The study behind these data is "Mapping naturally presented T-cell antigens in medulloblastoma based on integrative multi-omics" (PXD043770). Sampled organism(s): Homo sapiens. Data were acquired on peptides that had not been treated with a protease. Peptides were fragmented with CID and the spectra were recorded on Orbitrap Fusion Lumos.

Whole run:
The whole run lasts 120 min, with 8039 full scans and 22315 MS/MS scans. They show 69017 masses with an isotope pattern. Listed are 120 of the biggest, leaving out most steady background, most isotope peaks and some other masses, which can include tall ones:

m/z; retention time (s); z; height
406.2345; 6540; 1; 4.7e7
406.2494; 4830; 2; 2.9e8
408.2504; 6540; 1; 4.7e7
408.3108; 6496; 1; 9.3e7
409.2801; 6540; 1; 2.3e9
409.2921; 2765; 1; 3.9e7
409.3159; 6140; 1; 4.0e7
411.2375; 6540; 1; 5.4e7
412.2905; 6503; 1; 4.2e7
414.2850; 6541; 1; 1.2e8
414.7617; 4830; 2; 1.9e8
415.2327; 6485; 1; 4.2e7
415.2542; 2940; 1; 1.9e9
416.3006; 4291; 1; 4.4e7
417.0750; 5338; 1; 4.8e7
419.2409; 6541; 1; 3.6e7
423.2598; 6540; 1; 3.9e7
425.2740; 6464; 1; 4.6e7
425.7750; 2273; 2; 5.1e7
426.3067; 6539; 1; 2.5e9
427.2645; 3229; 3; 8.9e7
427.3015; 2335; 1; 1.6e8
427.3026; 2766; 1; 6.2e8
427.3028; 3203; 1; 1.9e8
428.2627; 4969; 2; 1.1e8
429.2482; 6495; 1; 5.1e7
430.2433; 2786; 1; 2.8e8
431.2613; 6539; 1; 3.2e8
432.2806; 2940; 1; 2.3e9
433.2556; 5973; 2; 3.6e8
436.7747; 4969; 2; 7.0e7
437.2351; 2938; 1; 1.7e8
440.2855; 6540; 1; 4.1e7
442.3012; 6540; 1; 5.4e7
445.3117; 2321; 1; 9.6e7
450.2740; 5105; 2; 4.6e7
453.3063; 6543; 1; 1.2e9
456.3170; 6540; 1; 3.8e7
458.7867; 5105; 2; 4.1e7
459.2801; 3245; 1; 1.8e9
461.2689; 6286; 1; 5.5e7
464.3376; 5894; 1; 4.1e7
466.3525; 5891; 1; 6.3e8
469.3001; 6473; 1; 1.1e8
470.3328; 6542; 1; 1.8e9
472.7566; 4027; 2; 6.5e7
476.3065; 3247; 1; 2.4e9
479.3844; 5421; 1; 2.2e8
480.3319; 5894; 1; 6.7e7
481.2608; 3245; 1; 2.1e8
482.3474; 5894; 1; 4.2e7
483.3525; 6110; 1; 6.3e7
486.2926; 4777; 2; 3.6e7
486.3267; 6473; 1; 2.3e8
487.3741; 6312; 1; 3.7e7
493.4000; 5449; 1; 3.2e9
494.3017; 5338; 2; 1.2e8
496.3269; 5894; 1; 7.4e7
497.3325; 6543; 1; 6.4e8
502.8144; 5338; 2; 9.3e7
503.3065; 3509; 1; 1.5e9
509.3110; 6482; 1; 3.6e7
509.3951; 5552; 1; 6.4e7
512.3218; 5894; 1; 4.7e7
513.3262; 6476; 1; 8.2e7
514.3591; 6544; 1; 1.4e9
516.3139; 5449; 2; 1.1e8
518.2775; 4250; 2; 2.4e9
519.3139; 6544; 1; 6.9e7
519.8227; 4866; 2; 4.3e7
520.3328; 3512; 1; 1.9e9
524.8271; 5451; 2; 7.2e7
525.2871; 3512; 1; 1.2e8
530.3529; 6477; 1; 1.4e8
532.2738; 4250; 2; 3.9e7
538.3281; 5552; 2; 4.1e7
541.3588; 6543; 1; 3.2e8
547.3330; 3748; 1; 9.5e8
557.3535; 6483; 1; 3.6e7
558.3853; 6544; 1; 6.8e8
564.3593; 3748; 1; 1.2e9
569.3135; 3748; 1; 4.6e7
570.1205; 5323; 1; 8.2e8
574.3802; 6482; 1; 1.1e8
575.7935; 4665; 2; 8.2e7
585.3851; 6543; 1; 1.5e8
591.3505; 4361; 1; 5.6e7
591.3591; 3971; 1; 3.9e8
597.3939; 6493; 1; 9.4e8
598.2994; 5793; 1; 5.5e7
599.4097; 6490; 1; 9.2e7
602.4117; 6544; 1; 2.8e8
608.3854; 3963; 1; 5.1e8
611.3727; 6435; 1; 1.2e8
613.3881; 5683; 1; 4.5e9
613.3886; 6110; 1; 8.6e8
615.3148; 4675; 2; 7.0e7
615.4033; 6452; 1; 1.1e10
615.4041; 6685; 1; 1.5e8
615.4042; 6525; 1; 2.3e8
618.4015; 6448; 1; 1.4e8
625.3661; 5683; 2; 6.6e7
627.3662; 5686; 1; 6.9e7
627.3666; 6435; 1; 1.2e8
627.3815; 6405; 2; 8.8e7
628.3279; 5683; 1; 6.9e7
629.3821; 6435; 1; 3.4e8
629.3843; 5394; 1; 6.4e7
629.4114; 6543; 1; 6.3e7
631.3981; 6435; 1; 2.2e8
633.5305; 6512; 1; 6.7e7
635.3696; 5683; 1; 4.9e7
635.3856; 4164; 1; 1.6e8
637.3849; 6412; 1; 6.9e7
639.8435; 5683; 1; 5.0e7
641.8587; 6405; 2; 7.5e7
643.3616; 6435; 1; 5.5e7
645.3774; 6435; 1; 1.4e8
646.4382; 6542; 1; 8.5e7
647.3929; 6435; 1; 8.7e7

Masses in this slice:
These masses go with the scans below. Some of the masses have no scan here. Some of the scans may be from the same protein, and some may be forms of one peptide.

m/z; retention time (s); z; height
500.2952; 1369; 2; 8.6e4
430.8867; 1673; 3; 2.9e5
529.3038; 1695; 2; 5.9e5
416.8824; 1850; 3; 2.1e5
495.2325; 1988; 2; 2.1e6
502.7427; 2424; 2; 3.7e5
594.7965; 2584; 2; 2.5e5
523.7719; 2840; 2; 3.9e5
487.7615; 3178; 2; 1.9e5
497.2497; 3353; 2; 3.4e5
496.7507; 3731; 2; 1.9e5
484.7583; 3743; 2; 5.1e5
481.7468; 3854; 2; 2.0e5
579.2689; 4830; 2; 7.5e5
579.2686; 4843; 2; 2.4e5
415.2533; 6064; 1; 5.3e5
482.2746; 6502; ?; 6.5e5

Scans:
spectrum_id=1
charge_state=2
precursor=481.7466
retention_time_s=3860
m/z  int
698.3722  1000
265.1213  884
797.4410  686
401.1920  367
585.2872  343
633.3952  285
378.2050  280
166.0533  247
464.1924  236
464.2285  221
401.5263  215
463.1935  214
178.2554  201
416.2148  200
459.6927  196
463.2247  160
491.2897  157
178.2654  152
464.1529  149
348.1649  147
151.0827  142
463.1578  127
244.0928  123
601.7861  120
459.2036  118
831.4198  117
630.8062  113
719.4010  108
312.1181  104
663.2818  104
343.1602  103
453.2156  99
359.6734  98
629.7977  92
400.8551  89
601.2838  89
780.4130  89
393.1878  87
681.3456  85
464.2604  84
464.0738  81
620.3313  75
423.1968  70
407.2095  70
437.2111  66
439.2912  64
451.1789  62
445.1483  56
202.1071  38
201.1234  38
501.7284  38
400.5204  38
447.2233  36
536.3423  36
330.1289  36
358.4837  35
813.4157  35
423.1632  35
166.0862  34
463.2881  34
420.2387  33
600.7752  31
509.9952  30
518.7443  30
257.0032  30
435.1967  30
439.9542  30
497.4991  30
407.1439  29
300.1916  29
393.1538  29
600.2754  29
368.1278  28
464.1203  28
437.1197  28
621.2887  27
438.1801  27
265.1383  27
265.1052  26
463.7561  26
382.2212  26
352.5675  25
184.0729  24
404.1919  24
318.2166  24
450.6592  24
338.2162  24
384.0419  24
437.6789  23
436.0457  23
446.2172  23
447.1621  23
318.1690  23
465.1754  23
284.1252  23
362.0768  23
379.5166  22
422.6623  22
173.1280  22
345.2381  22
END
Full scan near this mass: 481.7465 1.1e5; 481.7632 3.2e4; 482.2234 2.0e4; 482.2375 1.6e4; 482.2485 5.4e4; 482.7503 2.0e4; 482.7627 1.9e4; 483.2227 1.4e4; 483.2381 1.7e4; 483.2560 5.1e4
Fragment ions:
y1	166.0533
y2	265.1213
y3	378.2050
y4	491.2897
y5	620.3313
y6	719.4010
b2	244.0928
b3	343.1602
b5	585.2872
b6	698.3722
b7	797.4410
y2-CH4SO	201.1234
b6-NH3	681.3456
b7-NH3	780.4130
Proposed sequence: NEVELLVM(+15.99)
P(correct): 0.98
Source protein: 26S proteasome non-ATPase regulatory subunit 13 (PSMD13, Q9UNM6)
Probably co-isolated: EEAPPPPLL (2+, m/z 481.76): b3 330.1289, y4 439.2912, y5 536.3423, b6 621.2887, y6 633.3952, b8 831.4198

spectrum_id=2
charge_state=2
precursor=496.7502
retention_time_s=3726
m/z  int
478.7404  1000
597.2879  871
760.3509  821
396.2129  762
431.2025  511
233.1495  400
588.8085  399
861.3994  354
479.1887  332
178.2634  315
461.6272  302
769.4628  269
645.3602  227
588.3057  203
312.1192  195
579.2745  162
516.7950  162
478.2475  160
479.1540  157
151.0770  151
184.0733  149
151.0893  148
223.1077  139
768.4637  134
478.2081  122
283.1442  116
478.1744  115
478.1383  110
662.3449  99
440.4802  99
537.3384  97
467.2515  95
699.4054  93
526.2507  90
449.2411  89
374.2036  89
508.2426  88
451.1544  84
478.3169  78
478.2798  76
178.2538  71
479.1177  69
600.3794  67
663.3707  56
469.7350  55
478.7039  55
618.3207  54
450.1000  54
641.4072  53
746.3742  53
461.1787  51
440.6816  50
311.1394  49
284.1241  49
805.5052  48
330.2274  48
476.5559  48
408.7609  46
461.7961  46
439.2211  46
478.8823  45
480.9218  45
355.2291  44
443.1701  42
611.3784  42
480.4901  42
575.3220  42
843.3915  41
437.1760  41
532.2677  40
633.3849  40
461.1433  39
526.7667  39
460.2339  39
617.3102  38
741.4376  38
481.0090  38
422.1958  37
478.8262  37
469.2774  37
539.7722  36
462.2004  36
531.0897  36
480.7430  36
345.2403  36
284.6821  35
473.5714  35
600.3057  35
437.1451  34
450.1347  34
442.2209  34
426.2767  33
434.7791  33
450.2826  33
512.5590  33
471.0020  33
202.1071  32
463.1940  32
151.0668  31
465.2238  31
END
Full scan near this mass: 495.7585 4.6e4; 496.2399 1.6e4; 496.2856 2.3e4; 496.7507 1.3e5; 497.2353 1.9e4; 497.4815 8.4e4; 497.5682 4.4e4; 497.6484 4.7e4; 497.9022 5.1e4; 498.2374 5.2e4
Fragment ions:
y2	233.1495
y3	396.2129
y4	467.2515
y6	663.3707
b5	526.2507
b6	597.2879
b7	760.3509
b8	861.3994
y4-H2O	449.2411
y6-H2O	645.3602
b3-H2O	312.1192
b5-H2O	508.2426
b6-H2O	579.2745
b8-H2O	843.3915
Proposed sequence: EEAPVAYTL
P(correct): 0.99
Source protein: Amine oxidase [flavin-containing] B (MAOB, P27338)

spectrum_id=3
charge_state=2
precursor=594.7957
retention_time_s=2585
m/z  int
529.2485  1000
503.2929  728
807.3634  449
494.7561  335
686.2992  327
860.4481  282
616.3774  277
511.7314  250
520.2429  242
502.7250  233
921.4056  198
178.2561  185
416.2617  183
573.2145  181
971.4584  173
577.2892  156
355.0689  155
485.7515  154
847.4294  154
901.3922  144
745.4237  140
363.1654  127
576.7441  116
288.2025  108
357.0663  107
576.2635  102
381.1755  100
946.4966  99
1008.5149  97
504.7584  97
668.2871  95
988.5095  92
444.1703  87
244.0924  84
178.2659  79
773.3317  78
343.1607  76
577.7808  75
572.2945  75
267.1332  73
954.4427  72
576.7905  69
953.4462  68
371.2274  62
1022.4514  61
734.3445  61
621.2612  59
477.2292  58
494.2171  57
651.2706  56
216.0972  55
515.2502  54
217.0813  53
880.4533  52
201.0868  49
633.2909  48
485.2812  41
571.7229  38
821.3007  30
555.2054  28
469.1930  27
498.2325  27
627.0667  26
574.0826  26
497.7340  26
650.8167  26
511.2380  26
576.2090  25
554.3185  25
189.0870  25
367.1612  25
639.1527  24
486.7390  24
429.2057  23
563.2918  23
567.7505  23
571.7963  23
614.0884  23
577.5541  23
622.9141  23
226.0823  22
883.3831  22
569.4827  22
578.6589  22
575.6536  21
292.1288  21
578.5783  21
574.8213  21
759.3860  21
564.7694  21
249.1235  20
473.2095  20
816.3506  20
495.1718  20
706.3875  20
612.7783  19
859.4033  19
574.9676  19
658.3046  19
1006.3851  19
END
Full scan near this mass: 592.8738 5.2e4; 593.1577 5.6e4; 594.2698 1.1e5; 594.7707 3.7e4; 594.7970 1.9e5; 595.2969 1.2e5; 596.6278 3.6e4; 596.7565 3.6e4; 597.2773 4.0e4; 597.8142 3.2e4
Fragment ions:
y2	288.2025
y3	416.2617
y4	503.2929
y5	616.3774
y6	745.4237
y7	860.4481
y8	988.5095
y8²⁺	494.7561
b2	201.0868
b4	444.1703
b5	573.2145
b6	686.2992
b7	773.3317
b8	901.3922
b9²⁺	529.2485
y4-H2O	485.2812
y8-H2O²⁺	485.7515
b5-H2O	555.2054
b6-H2O	668.2871
b8-H2O	883.3831
b9-H2O²⁺	520.2429
a6	658.3046
int. SQ	216.0972
int. QD	244.0924
Proposed sequence: AEQDELSQRL
P(correct): 0.99
Source protein: Charged multivesicular body protein 1b (CHMP1B, Q7LBR1)
Probably co-isolated: SEYDRGVNTF (2+, m/z 594.27): b2 217.0813, y2 267.1332, y3 381.1755, b4 495.1718, b5 651.2706, b7 807.3634, b8 921.4056, y8 971.4584, b9 1022.4514

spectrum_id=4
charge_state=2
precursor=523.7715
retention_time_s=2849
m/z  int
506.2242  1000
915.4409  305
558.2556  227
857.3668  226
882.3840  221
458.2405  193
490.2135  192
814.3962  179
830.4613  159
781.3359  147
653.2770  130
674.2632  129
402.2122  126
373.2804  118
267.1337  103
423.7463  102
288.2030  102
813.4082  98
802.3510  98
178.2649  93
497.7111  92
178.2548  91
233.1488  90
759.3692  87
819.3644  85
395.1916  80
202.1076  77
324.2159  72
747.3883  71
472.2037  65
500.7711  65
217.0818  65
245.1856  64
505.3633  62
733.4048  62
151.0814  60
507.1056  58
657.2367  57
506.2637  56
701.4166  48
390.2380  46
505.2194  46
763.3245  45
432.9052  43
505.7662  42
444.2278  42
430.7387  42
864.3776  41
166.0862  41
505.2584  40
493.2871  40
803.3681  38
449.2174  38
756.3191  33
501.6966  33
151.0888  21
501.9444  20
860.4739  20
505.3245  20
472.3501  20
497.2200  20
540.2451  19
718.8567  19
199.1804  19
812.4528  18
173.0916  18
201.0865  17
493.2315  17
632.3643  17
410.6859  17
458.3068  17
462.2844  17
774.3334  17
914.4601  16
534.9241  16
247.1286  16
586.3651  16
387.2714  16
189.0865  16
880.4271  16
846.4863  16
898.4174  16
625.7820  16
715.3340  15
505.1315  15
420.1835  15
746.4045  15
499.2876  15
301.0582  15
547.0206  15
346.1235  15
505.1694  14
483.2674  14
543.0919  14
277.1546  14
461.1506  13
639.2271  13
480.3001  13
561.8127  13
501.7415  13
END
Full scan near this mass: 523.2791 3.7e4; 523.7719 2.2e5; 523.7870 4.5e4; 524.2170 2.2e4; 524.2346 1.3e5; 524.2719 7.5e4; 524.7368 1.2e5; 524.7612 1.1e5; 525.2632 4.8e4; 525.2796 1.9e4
Fragment ions:
y2	245.1856
y3	373.2804
y4	472.3501
y6	701.4166
y7	830.4613
b2	217.0818
b3	346.1235
b4	461.1506
b6	674.2632
b7	802.3510
b8	915.4409
y7-H2O	812.4528
b6-NH3	657.2367
b8-NH3	898.4174
b8-H2O²⁺	449.2174
a2	189.0865
Proposed sequence: SEEDNVKLL
P(correct): 0.99
Source protein: Folliculin (FLCN, Q8NFG4)

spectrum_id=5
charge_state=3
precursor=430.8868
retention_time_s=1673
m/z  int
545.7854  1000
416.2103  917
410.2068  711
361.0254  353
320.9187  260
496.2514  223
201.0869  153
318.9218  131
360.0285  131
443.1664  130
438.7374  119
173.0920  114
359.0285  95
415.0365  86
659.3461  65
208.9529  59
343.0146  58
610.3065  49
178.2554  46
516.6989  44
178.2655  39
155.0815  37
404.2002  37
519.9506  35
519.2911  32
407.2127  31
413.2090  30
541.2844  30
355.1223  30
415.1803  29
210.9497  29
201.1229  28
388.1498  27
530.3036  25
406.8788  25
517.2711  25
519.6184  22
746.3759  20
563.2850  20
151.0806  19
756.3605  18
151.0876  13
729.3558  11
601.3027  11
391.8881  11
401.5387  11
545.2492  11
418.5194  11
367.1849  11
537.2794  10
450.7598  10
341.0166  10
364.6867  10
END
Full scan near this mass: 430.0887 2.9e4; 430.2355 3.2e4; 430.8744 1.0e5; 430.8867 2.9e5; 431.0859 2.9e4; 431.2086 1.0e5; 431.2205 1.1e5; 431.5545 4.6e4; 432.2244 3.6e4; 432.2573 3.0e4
Fragment ions:
y4	519.2911
y7²⁺	438.7374
y8²⁺	496.2514
y9²⁺	545.7854
y10²⁺	610.3065
b2	201.0869
b4	415.1803
b10²⁺	563.2850
y10-H2O²⁺	601.3027
a2	173.0920
Proposed sequence: AEVDNRSPQKF
P(correct): 0.99
Source protein: ORC ubiquitin ligase 1 (OBI1, Q5W0B1)

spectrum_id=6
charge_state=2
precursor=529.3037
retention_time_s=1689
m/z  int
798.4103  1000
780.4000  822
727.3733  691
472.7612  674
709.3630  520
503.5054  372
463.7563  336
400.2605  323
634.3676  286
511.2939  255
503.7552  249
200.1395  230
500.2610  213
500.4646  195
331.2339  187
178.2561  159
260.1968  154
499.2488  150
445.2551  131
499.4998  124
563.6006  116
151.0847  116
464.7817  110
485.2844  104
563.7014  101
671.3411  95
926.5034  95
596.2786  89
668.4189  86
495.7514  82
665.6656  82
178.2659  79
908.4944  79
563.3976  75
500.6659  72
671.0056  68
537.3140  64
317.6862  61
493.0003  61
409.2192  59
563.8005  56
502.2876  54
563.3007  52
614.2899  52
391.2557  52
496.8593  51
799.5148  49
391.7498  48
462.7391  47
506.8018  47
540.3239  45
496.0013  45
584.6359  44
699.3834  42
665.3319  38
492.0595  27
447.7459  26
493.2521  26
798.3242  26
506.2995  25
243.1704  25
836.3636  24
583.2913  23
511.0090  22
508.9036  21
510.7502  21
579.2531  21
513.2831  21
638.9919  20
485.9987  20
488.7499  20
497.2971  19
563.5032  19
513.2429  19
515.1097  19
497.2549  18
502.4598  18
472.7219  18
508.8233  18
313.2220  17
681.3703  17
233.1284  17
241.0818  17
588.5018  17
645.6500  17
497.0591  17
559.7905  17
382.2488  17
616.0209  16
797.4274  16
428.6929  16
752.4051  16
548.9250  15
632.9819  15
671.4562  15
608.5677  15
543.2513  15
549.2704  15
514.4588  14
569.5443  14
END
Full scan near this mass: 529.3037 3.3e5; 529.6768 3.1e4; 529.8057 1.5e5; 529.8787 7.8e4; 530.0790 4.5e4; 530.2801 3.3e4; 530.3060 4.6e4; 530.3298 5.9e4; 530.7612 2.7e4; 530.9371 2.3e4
Fragment ions:
y2	260.1968
y3	331.2339
y6	671.4562
y7	799.5148
y7²⁺	400.2605
y8²⁺	464.7817
b4	543.2513
b5	614.2899
b6	727.3733
b7	798.4103
b8	926.5034
b8²⁺	463.7563
y2-NH3	243.1704
y3-H2O	313.2220
y7-NH3²⁺	391.7498
b2-H2O	241.0818
b5-H2O	596.2786
b6-H2O	709.3630
b7-H2O	780.4000
b8-H2O	908.4944
a6	699.3834
int. AK	200.1395
Proposed sequence: EEQRAIAKI
P(correct): 0.99
Source protein: Eukaryotic translation initiation factor 4 gamma 2 (EIF4G2, P78344)

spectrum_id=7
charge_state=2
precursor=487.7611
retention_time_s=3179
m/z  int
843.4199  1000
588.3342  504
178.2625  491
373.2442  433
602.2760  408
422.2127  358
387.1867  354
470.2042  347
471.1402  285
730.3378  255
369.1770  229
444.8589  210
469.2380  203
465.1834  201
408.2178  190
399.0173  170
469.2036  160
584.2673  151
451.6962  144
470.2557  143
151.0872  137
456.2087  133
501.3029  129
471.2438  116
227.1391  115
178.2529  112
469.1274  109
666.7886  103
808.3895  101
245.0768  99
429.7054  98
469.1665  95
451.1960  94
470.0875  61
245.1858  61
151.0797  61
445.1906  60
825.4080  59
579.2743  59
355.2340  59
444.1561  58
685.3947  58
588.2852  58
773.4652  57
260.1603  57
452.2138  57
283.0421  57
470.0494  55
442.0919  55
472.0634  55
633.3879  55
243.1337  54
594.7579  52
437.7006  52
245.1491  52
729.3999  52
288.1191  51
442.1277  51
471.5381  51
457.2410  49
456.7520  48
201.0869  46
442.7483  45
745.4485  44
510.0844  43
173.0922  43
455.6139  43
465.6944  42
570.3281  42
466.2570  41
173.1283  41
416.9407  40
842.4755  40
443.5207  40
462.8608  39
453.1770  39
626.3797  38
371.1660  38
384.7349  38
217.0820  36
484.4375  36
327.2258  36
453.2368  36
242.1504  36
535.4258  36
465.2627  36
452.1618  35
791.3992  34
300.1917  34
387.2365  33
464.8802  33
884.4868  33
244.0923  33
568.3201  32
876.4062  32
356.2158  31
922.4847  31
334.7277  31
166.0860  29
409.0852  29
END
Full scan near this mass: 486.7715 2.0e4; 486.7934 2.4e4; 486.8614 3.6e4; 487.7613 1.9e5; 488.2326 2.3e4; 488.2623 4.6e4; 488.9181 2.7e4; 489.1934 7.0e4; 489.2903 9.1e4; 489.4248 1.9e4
Fragment ions:
y2	245.1858
y3	373.2442
y4	501.3029
y5	588.3342
b2	201.0869
b3	288.1191
b4	387.1867
b6	602.2760
b7	730.3378
b8	843.4199
y3-H2O	355.2340
y3-NH3	356.2158
y5-H2O	570.3281
b4-H2O	369.1770
b5-H2O	456.2087
b6-H2O	584.2673
b8-H2O	825.4080
a2	173.0922
int. SQQI	457.2410
Proposed sequence: AESVSQQIL
P(correct): 0.98
Source protein: Active regulator of SIRT1 (RPS19BP1, Q86WX3)

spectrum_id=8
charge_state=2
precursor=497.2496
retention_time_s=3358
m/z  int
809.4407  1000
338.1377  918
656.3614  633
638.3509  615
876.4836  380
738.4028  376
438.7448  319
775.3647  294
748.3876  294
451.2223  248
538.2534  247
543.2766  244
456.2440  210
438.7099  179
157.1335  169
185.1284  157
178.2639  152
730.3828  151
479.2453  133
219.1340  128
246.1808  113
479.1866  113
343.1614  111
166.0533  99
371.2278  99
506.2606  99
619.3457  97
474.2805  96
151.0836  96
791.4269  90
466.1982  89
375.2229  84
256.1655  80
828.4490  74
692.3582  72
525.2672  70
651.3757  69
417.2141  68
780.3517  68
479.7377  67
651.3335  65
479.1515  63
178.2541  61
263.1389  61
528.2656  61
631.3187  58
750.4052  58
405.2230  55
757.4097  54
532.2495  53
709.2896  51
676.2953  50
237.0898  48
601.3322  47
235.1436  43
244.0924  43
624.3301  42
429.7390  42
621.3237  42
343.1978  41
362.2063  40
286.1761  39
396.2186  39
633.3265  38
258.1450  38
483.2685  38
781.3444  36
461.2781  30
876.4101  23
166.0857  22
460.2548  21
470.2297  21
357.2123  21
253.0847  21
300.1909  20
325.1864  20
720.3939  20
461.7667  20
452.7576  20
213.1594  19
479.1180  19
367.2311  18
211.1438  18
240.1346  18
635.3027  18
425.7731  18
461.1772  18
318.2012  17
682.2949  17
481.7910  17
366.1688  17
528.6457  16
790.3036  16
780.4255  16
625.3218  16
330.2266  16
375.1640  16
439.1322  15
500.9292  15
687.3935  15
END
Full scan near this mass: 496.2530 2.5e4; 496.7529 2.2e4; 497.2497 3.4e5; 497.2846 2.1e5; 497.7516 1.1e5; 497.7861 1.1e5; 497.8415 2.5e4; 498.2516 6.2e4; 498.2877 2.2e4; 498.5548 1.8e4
Fragment ions:
y1	166.0533
y2	237.0898
y3	338.1377
y4	451.2223
y5	538.2534
y6	651.3335
y7	750.4052
b2	244.0924
b3	343.1614
b4	456.2440
b5	543.2766
b6	656.3614
b7	757.4097
b8	828.4490
y6-H2O	633.3265
b5-H2O	525.2672
b6-H2O	638.3509
int. ITA	286.1761
int. VLS	300.1909
Proposed sequence: NEVLSITAM(+15.99)
P(correct): 0.99
Source protein: ATP-dependent RNA helicase DHX15 (DHX15, O43143)

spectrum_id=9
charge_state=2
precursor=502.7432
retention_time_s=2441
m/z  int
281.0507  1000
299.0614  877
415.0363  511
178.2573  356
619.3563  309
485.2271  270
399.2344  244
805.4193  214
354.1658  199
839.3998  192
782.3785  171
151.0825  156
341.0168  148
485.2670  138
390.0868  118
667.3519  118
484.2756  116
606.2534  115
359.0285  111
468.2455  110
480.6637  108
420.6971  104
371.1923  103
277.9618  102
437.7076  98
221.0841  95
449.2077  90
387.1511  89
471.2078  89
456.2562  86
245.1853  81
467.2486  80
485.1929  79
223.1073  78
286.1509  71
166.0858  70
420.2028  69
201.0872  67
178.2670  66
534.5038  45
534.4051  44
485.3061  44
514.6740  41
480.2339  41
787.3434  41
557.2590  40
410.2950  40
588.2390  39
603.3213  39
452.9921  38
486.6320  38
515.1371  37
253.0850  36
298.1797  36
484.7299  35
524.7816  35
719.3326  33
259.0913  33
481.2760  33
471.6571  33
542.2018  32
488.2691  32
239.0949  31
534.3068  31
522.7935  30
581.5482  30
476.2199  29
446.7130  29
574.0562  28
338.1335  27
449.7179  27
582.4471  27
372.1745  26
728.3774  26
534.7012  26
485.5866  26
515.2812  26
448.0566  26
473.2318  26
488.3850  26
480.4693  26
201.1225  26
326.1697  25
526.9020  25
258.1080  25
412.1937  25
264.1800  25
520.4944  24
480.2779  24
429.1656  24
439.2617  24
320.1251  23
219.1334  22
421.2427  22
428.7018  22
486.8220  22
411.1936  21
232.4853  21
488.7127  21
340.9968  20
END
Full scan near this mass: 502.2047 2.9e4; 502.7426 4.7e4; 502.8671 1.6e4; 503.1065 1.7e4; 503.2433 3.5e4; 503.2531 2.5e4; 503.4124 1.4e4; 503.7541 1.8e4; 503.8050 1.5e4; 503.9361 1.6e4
Fragment ions:
y1	166.0858
y2	223.1073
y3	338.1335
y6	606.2534
y7	719.3326
b2	286.1509
b3	399.2344
b4	456.2562
b6	667.3519
b7	782.3785
b8	839.3998
b8²⁺	420.2028
y3-H2O	320.1251
y6-H2O	588.2390
b8-H2O²⁺	411.1936
Proposed sequence: REIGPNDGF
P(correct): 0.99
Source protein: Dual specificity protein phosphatase 3 (DUSP3, P51452)

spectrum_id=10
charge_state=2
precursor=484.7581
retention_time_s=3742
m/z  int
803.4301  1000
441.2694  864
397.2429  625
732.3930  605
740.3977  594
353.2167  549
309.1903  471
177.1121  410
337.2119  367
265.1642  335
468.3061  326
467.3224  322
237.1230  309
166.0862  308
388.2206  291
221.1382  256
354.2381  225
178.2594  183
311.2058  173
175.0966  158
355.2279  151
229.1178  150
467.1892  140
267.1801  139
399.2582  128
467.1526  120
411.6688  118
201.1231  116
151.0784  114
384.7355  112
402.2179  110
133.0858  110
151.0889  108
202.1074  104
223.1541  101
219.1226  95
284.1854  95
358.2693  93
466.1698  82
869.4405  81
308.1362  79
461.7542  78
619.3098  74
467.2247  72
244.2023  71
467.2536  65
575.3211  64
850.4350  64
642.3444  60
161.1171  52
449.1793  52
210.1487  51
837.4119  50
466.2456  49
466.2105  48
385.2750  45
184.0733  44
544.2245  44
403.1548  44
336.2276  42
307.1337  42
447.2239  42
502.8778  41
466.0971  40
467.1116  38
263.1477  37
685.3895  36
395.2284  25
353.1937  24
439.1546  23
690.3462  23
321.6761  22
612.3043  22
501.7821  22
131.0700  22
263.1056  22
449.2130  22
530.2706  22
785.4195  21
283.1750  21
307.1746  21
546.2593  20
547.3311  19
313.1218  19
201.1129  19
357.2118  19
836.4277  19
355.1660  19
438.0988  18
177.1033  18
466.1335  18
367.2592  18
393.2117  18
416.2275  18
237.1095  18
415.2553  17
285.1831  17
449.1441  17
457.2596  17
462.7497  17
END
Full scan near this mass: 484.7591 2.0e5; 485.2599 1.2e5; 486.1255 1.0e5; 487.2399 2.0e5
Fragment ions:
y1	166.0862
y2	237.1230
y5	612.3043
y6	740.3977
y7	869.4405
b2	229.1178
b3	357.2118
b5	619.3098
b6	732.3930
b7	803.4301
b7²⁺	402.2179
b7-H2O	785.4195
b7-H2O²⁺	393.2117
a2	201.1231
int. DFIA	447.2239
Proposed sequence: VEKDFIAF
P(correct): 0.99
Source protein: Caspase-4 (CASP4, P49662) (or a close relative)

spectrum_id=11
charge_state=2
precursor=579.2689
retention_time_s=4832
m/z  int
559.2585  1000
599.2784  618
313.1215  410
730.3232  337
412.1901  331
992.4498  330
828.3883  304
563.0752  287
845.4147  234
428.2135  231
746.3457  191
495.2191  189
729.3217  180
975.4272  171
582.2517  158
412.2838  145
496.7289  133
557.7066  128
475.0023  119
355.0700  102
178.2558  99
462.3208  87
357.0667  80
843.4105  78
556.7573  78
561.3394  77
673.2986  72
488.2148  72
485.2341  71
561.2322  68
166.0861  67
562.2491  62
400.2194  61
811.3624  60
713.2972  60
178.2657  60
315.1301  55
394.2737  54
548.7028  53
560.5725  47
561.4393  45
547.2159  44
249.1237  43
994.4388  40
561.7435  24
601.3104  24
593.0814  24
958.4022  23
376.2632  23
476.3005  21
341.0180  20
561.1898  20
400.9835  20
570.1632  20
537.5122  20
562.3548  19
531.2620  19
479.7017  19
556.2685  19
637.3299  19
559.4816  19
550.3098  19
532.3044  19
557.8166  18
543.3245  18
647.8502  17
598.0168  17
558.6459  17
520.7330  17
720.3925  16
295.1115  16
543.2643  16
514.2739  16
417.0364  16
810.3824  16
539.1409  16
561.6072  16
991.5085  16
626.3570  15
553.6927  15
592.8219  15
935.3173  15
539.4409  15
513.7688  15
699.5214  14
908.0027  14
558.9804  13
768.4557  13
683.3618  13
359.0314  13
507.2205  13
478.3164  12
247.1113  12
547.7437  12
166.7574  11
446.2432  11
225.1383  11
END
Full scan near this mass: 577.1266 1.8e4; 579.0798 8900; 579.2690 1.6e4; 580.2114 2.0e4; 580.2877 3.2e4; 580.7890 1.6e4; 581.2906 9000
Fragment ions:
y1	166.0861
y2	313.1215
y3	412.1901
y4	559.2585
y5	673.2986
y6	730.3232
y7	843.4105
b3	315.1301
b4	428.2135
b5	485.2341
b6	599.2784
b7	746.3457
b8	845.4147
b9	992.4498
y2-CH4SO	249.1237
y2-H2O	295.1115
y6-NH3	713.2972
b6-NH3	582.2517
b7-NH3	729.3217
b8-NH3	828.3883
b9-NH3	975.4272
a4	400.2194
int. VM(+15.99)	247.1113
Proposed sequence: AENLGNFVM(+15.99)F
P(correct): 0.99
Source protein: Sodium/potassium-transporting ATPase subunit beta-2 (ATP1B2, P14415)

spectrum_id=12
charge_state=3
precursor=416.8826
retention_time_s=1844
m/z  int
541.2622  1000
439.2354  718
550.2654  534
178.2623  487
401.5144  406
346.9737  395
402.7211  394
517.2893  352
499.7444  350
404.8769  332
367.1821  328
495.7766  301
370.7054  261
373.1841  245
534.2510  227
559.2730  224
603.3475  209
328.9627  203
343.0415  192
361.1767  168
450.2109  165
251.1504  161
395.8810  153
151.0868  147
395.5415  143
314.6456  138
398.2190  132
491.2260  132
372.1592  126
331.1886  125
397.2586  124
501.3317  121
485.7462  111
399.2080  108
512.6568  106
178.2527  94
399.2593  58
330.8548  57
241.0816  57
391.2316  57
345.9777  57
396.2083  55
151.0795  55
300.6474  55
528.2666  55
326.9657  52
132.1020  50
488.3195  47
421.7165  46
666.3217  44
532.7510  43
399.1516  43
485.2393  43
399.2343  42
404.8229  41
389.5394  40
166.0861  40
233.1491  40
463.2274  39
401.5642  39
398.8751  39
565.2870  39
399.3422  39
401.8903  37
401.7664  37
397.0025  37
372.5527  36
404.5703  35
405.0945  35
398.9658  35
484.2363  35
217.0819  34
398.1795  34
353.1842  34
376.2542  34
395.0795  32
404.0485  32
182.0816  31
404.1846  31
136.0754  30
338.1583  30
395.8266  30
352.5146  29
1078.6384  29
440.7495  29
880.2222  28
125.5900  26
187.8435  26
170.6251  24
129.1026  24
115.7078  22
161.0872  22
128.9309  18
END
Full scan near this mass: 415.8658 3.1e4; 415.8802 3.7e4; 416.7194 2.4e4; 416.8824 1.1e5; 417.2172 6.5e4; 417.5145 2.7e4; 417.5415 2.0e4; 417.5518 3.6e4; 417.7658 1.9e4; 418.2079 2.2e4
Fragment ions:
y1	132.1020
y2	233.1491
y4	488.3195
y5	603.3475
y6²⁺	370.7054
y7²⁺	439.2354
y8²⁺	495.7766
y8³⁺	330.8548
b9²⁺	559.2730
b2-H2O	241.0816
b4-H2O	491.2260
b5-H2O²⁺	314.6456
b6-H2O²⁺	372.1592
b7-H2O²⁺	450.2109
b8-H2O²⁺	499.7444
b9-H2O²⁺	550.2654
Proposed sequence: EELHHDRVTL
P(correct): 0.99
Source protein: Endothelial differentiation-related factor 1 (EDF1, O60869)

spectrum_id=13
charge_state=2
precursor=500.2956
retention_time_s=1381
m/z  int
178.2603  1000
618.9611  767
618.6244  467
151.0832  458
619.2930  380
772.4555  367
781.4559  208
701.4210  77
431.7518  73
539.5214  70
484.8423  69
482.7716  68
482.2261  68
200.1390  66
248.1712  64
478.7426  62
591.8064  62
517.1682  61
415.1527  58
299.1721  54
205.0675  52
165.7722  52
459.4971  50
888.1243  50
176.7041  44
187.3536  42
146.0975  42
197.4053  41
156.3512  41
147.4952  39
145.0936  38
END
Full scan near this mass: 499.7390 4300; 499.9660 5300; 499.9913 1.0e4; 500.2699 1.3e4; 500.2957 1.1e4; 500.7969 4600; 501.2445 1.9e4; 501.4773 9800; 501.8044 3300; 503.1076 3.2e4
Fragment ions: nothing assigned
Proposed sequence: unassigned

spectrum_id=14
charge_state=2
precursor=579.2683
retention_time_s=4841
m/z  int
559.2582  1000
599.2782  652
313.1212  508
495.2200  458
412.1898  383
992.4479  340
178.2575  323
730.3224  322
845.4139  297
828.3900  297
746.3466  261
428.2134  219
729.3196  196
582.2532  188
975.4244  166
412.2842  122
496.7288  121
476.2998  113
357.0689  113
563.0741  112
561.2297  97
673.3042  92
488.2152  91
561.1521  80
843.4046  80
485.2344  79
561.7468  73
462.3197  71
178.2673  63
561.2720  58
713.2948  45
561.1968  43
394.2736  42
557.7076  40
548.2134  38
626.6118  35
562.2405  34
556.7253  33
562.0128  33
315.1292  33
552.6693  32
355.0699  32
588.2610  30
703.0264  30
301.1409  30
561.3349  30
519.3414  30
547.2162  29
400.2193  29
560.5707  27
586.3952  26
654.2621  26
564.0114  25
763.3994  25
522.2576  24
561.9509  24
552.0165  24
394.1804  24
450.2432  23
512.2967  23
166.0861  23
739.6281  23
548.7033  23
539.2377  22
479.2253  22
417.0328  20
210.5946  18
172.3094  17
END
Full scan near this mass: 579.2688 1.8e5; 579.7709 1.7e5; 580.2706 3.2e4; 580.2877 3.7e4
The same precursor as scan 11 and at about the same time. Shared peaks include that scan's b9, y1, y2, y3, y4, y5, y6 and y7.
Fragment ions:
y1	166.0861
y2	313.1212
y3	412.1898
y4	559.2582
y5	673.3042
y6	730.3224
y7	843.4046
b3	315.1292
b4	428.2134
b5	485.2344
b6	599.2782
b7	746.3466
b8	845.4139
b9	992.4479
y3-H2O	394.1804
y6-NH3	713.2948
b6-NH3	582.2532
b7-NH3	729.3196
b8-NH3	828.3900
b9-NH3	975.4244
a4	400.2193
Proposed sequence: AENLGNFVM(+15.99)F
P(correct): 0.99
Source protein: Sodium/potassium-transporting ATPase subunit beta-2 (ATP1B2, P14415)

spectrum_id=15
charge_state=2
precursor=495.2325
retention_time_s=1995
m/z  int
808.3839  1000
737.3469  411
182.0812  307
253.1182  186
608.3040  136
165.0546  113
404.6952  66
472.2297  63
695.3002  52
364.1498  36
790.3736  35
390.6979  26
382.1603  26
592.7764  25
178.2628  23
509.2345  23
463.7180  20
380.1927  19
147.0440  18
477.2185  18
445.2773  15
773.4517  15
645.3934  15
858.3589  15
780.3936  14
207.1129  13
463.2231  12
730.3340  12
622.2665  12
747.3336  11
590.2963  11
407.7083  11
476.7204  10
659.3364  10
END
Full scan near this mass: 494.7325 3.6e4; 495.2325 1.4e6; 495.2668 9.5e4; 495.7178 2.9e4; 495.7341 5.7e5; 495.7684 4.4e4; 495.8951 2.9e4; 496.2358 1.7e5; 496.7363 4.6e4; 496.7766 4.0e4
Fragment ions:
y1	182.0812
y2	253.1182
y3	382.1603
y6	747.3336
b3	380.1927
b4	509.2345
b5	608.3040
b6	737.3469
b7	808.3839
b7²⁺	404.6952
y3-H2O	364.1498
y4-H2O	463.2231
y7-H2O	858.3589
b5-H2O	590.2963
b7-H2O	790.3736
a7	780.3936
Proposed sequence: IEHEVEAY
P(correct): 0.99
Source protein: Dynamin-3 (DNM3, Q9UQ16)
Probably co-isolated: SEQSLGQKL (2+, m/z 495.27): y4 445.2773, y6 645.3934, b7 730.3340, y7 773.4517

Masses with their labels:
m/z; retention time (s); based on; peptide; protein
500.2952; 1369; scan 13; unknown; -
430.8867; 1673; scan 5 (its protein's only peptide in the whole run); AEVDNRSPQKF; OBI1 (rests on one peptide)
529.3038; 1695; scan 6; EEQRAIAKI; EIF4G2
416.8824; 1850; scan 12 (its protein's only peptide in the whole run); EELHHDRVTL; EDF1 (rests on one peptide)
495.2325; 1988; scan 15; IEHEVEAY; DNM3
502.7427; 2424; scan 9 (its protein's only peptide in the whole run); REIGPNDGF; DUSP3 (rests on one peptide)
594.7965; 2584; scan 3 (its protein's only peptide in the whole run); AEQDELSQRL; CHMP1B (rests on one peptide)
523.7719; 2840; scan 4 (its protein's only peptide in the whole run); SEEDNVKLL; FLCN (rests on one peptide)
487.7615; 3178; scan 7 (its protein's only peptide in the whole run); AESVSQQIL; RPS19BP1 (rests on one peptide)
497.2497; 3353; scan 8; NEVLSITAM(+15.99); DHX15
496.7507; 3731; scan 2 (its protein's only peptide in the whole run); EEAPVAYTL; MAOB (rests on one peptide)
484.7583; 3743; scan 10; VEKDFIAF; CASP4 (or a close relative)
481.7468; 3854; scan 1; NEVELLVM(+15.99); PSMD13
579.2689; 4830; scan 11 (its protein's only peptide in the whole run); AENLGNFVM(+15.99)F; ATP1B2 (rests on one peptide)
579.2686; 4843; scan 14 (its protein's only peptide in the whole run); AENLGNFVM(+15.99)F; ATP1B2 (rests on one peptide)
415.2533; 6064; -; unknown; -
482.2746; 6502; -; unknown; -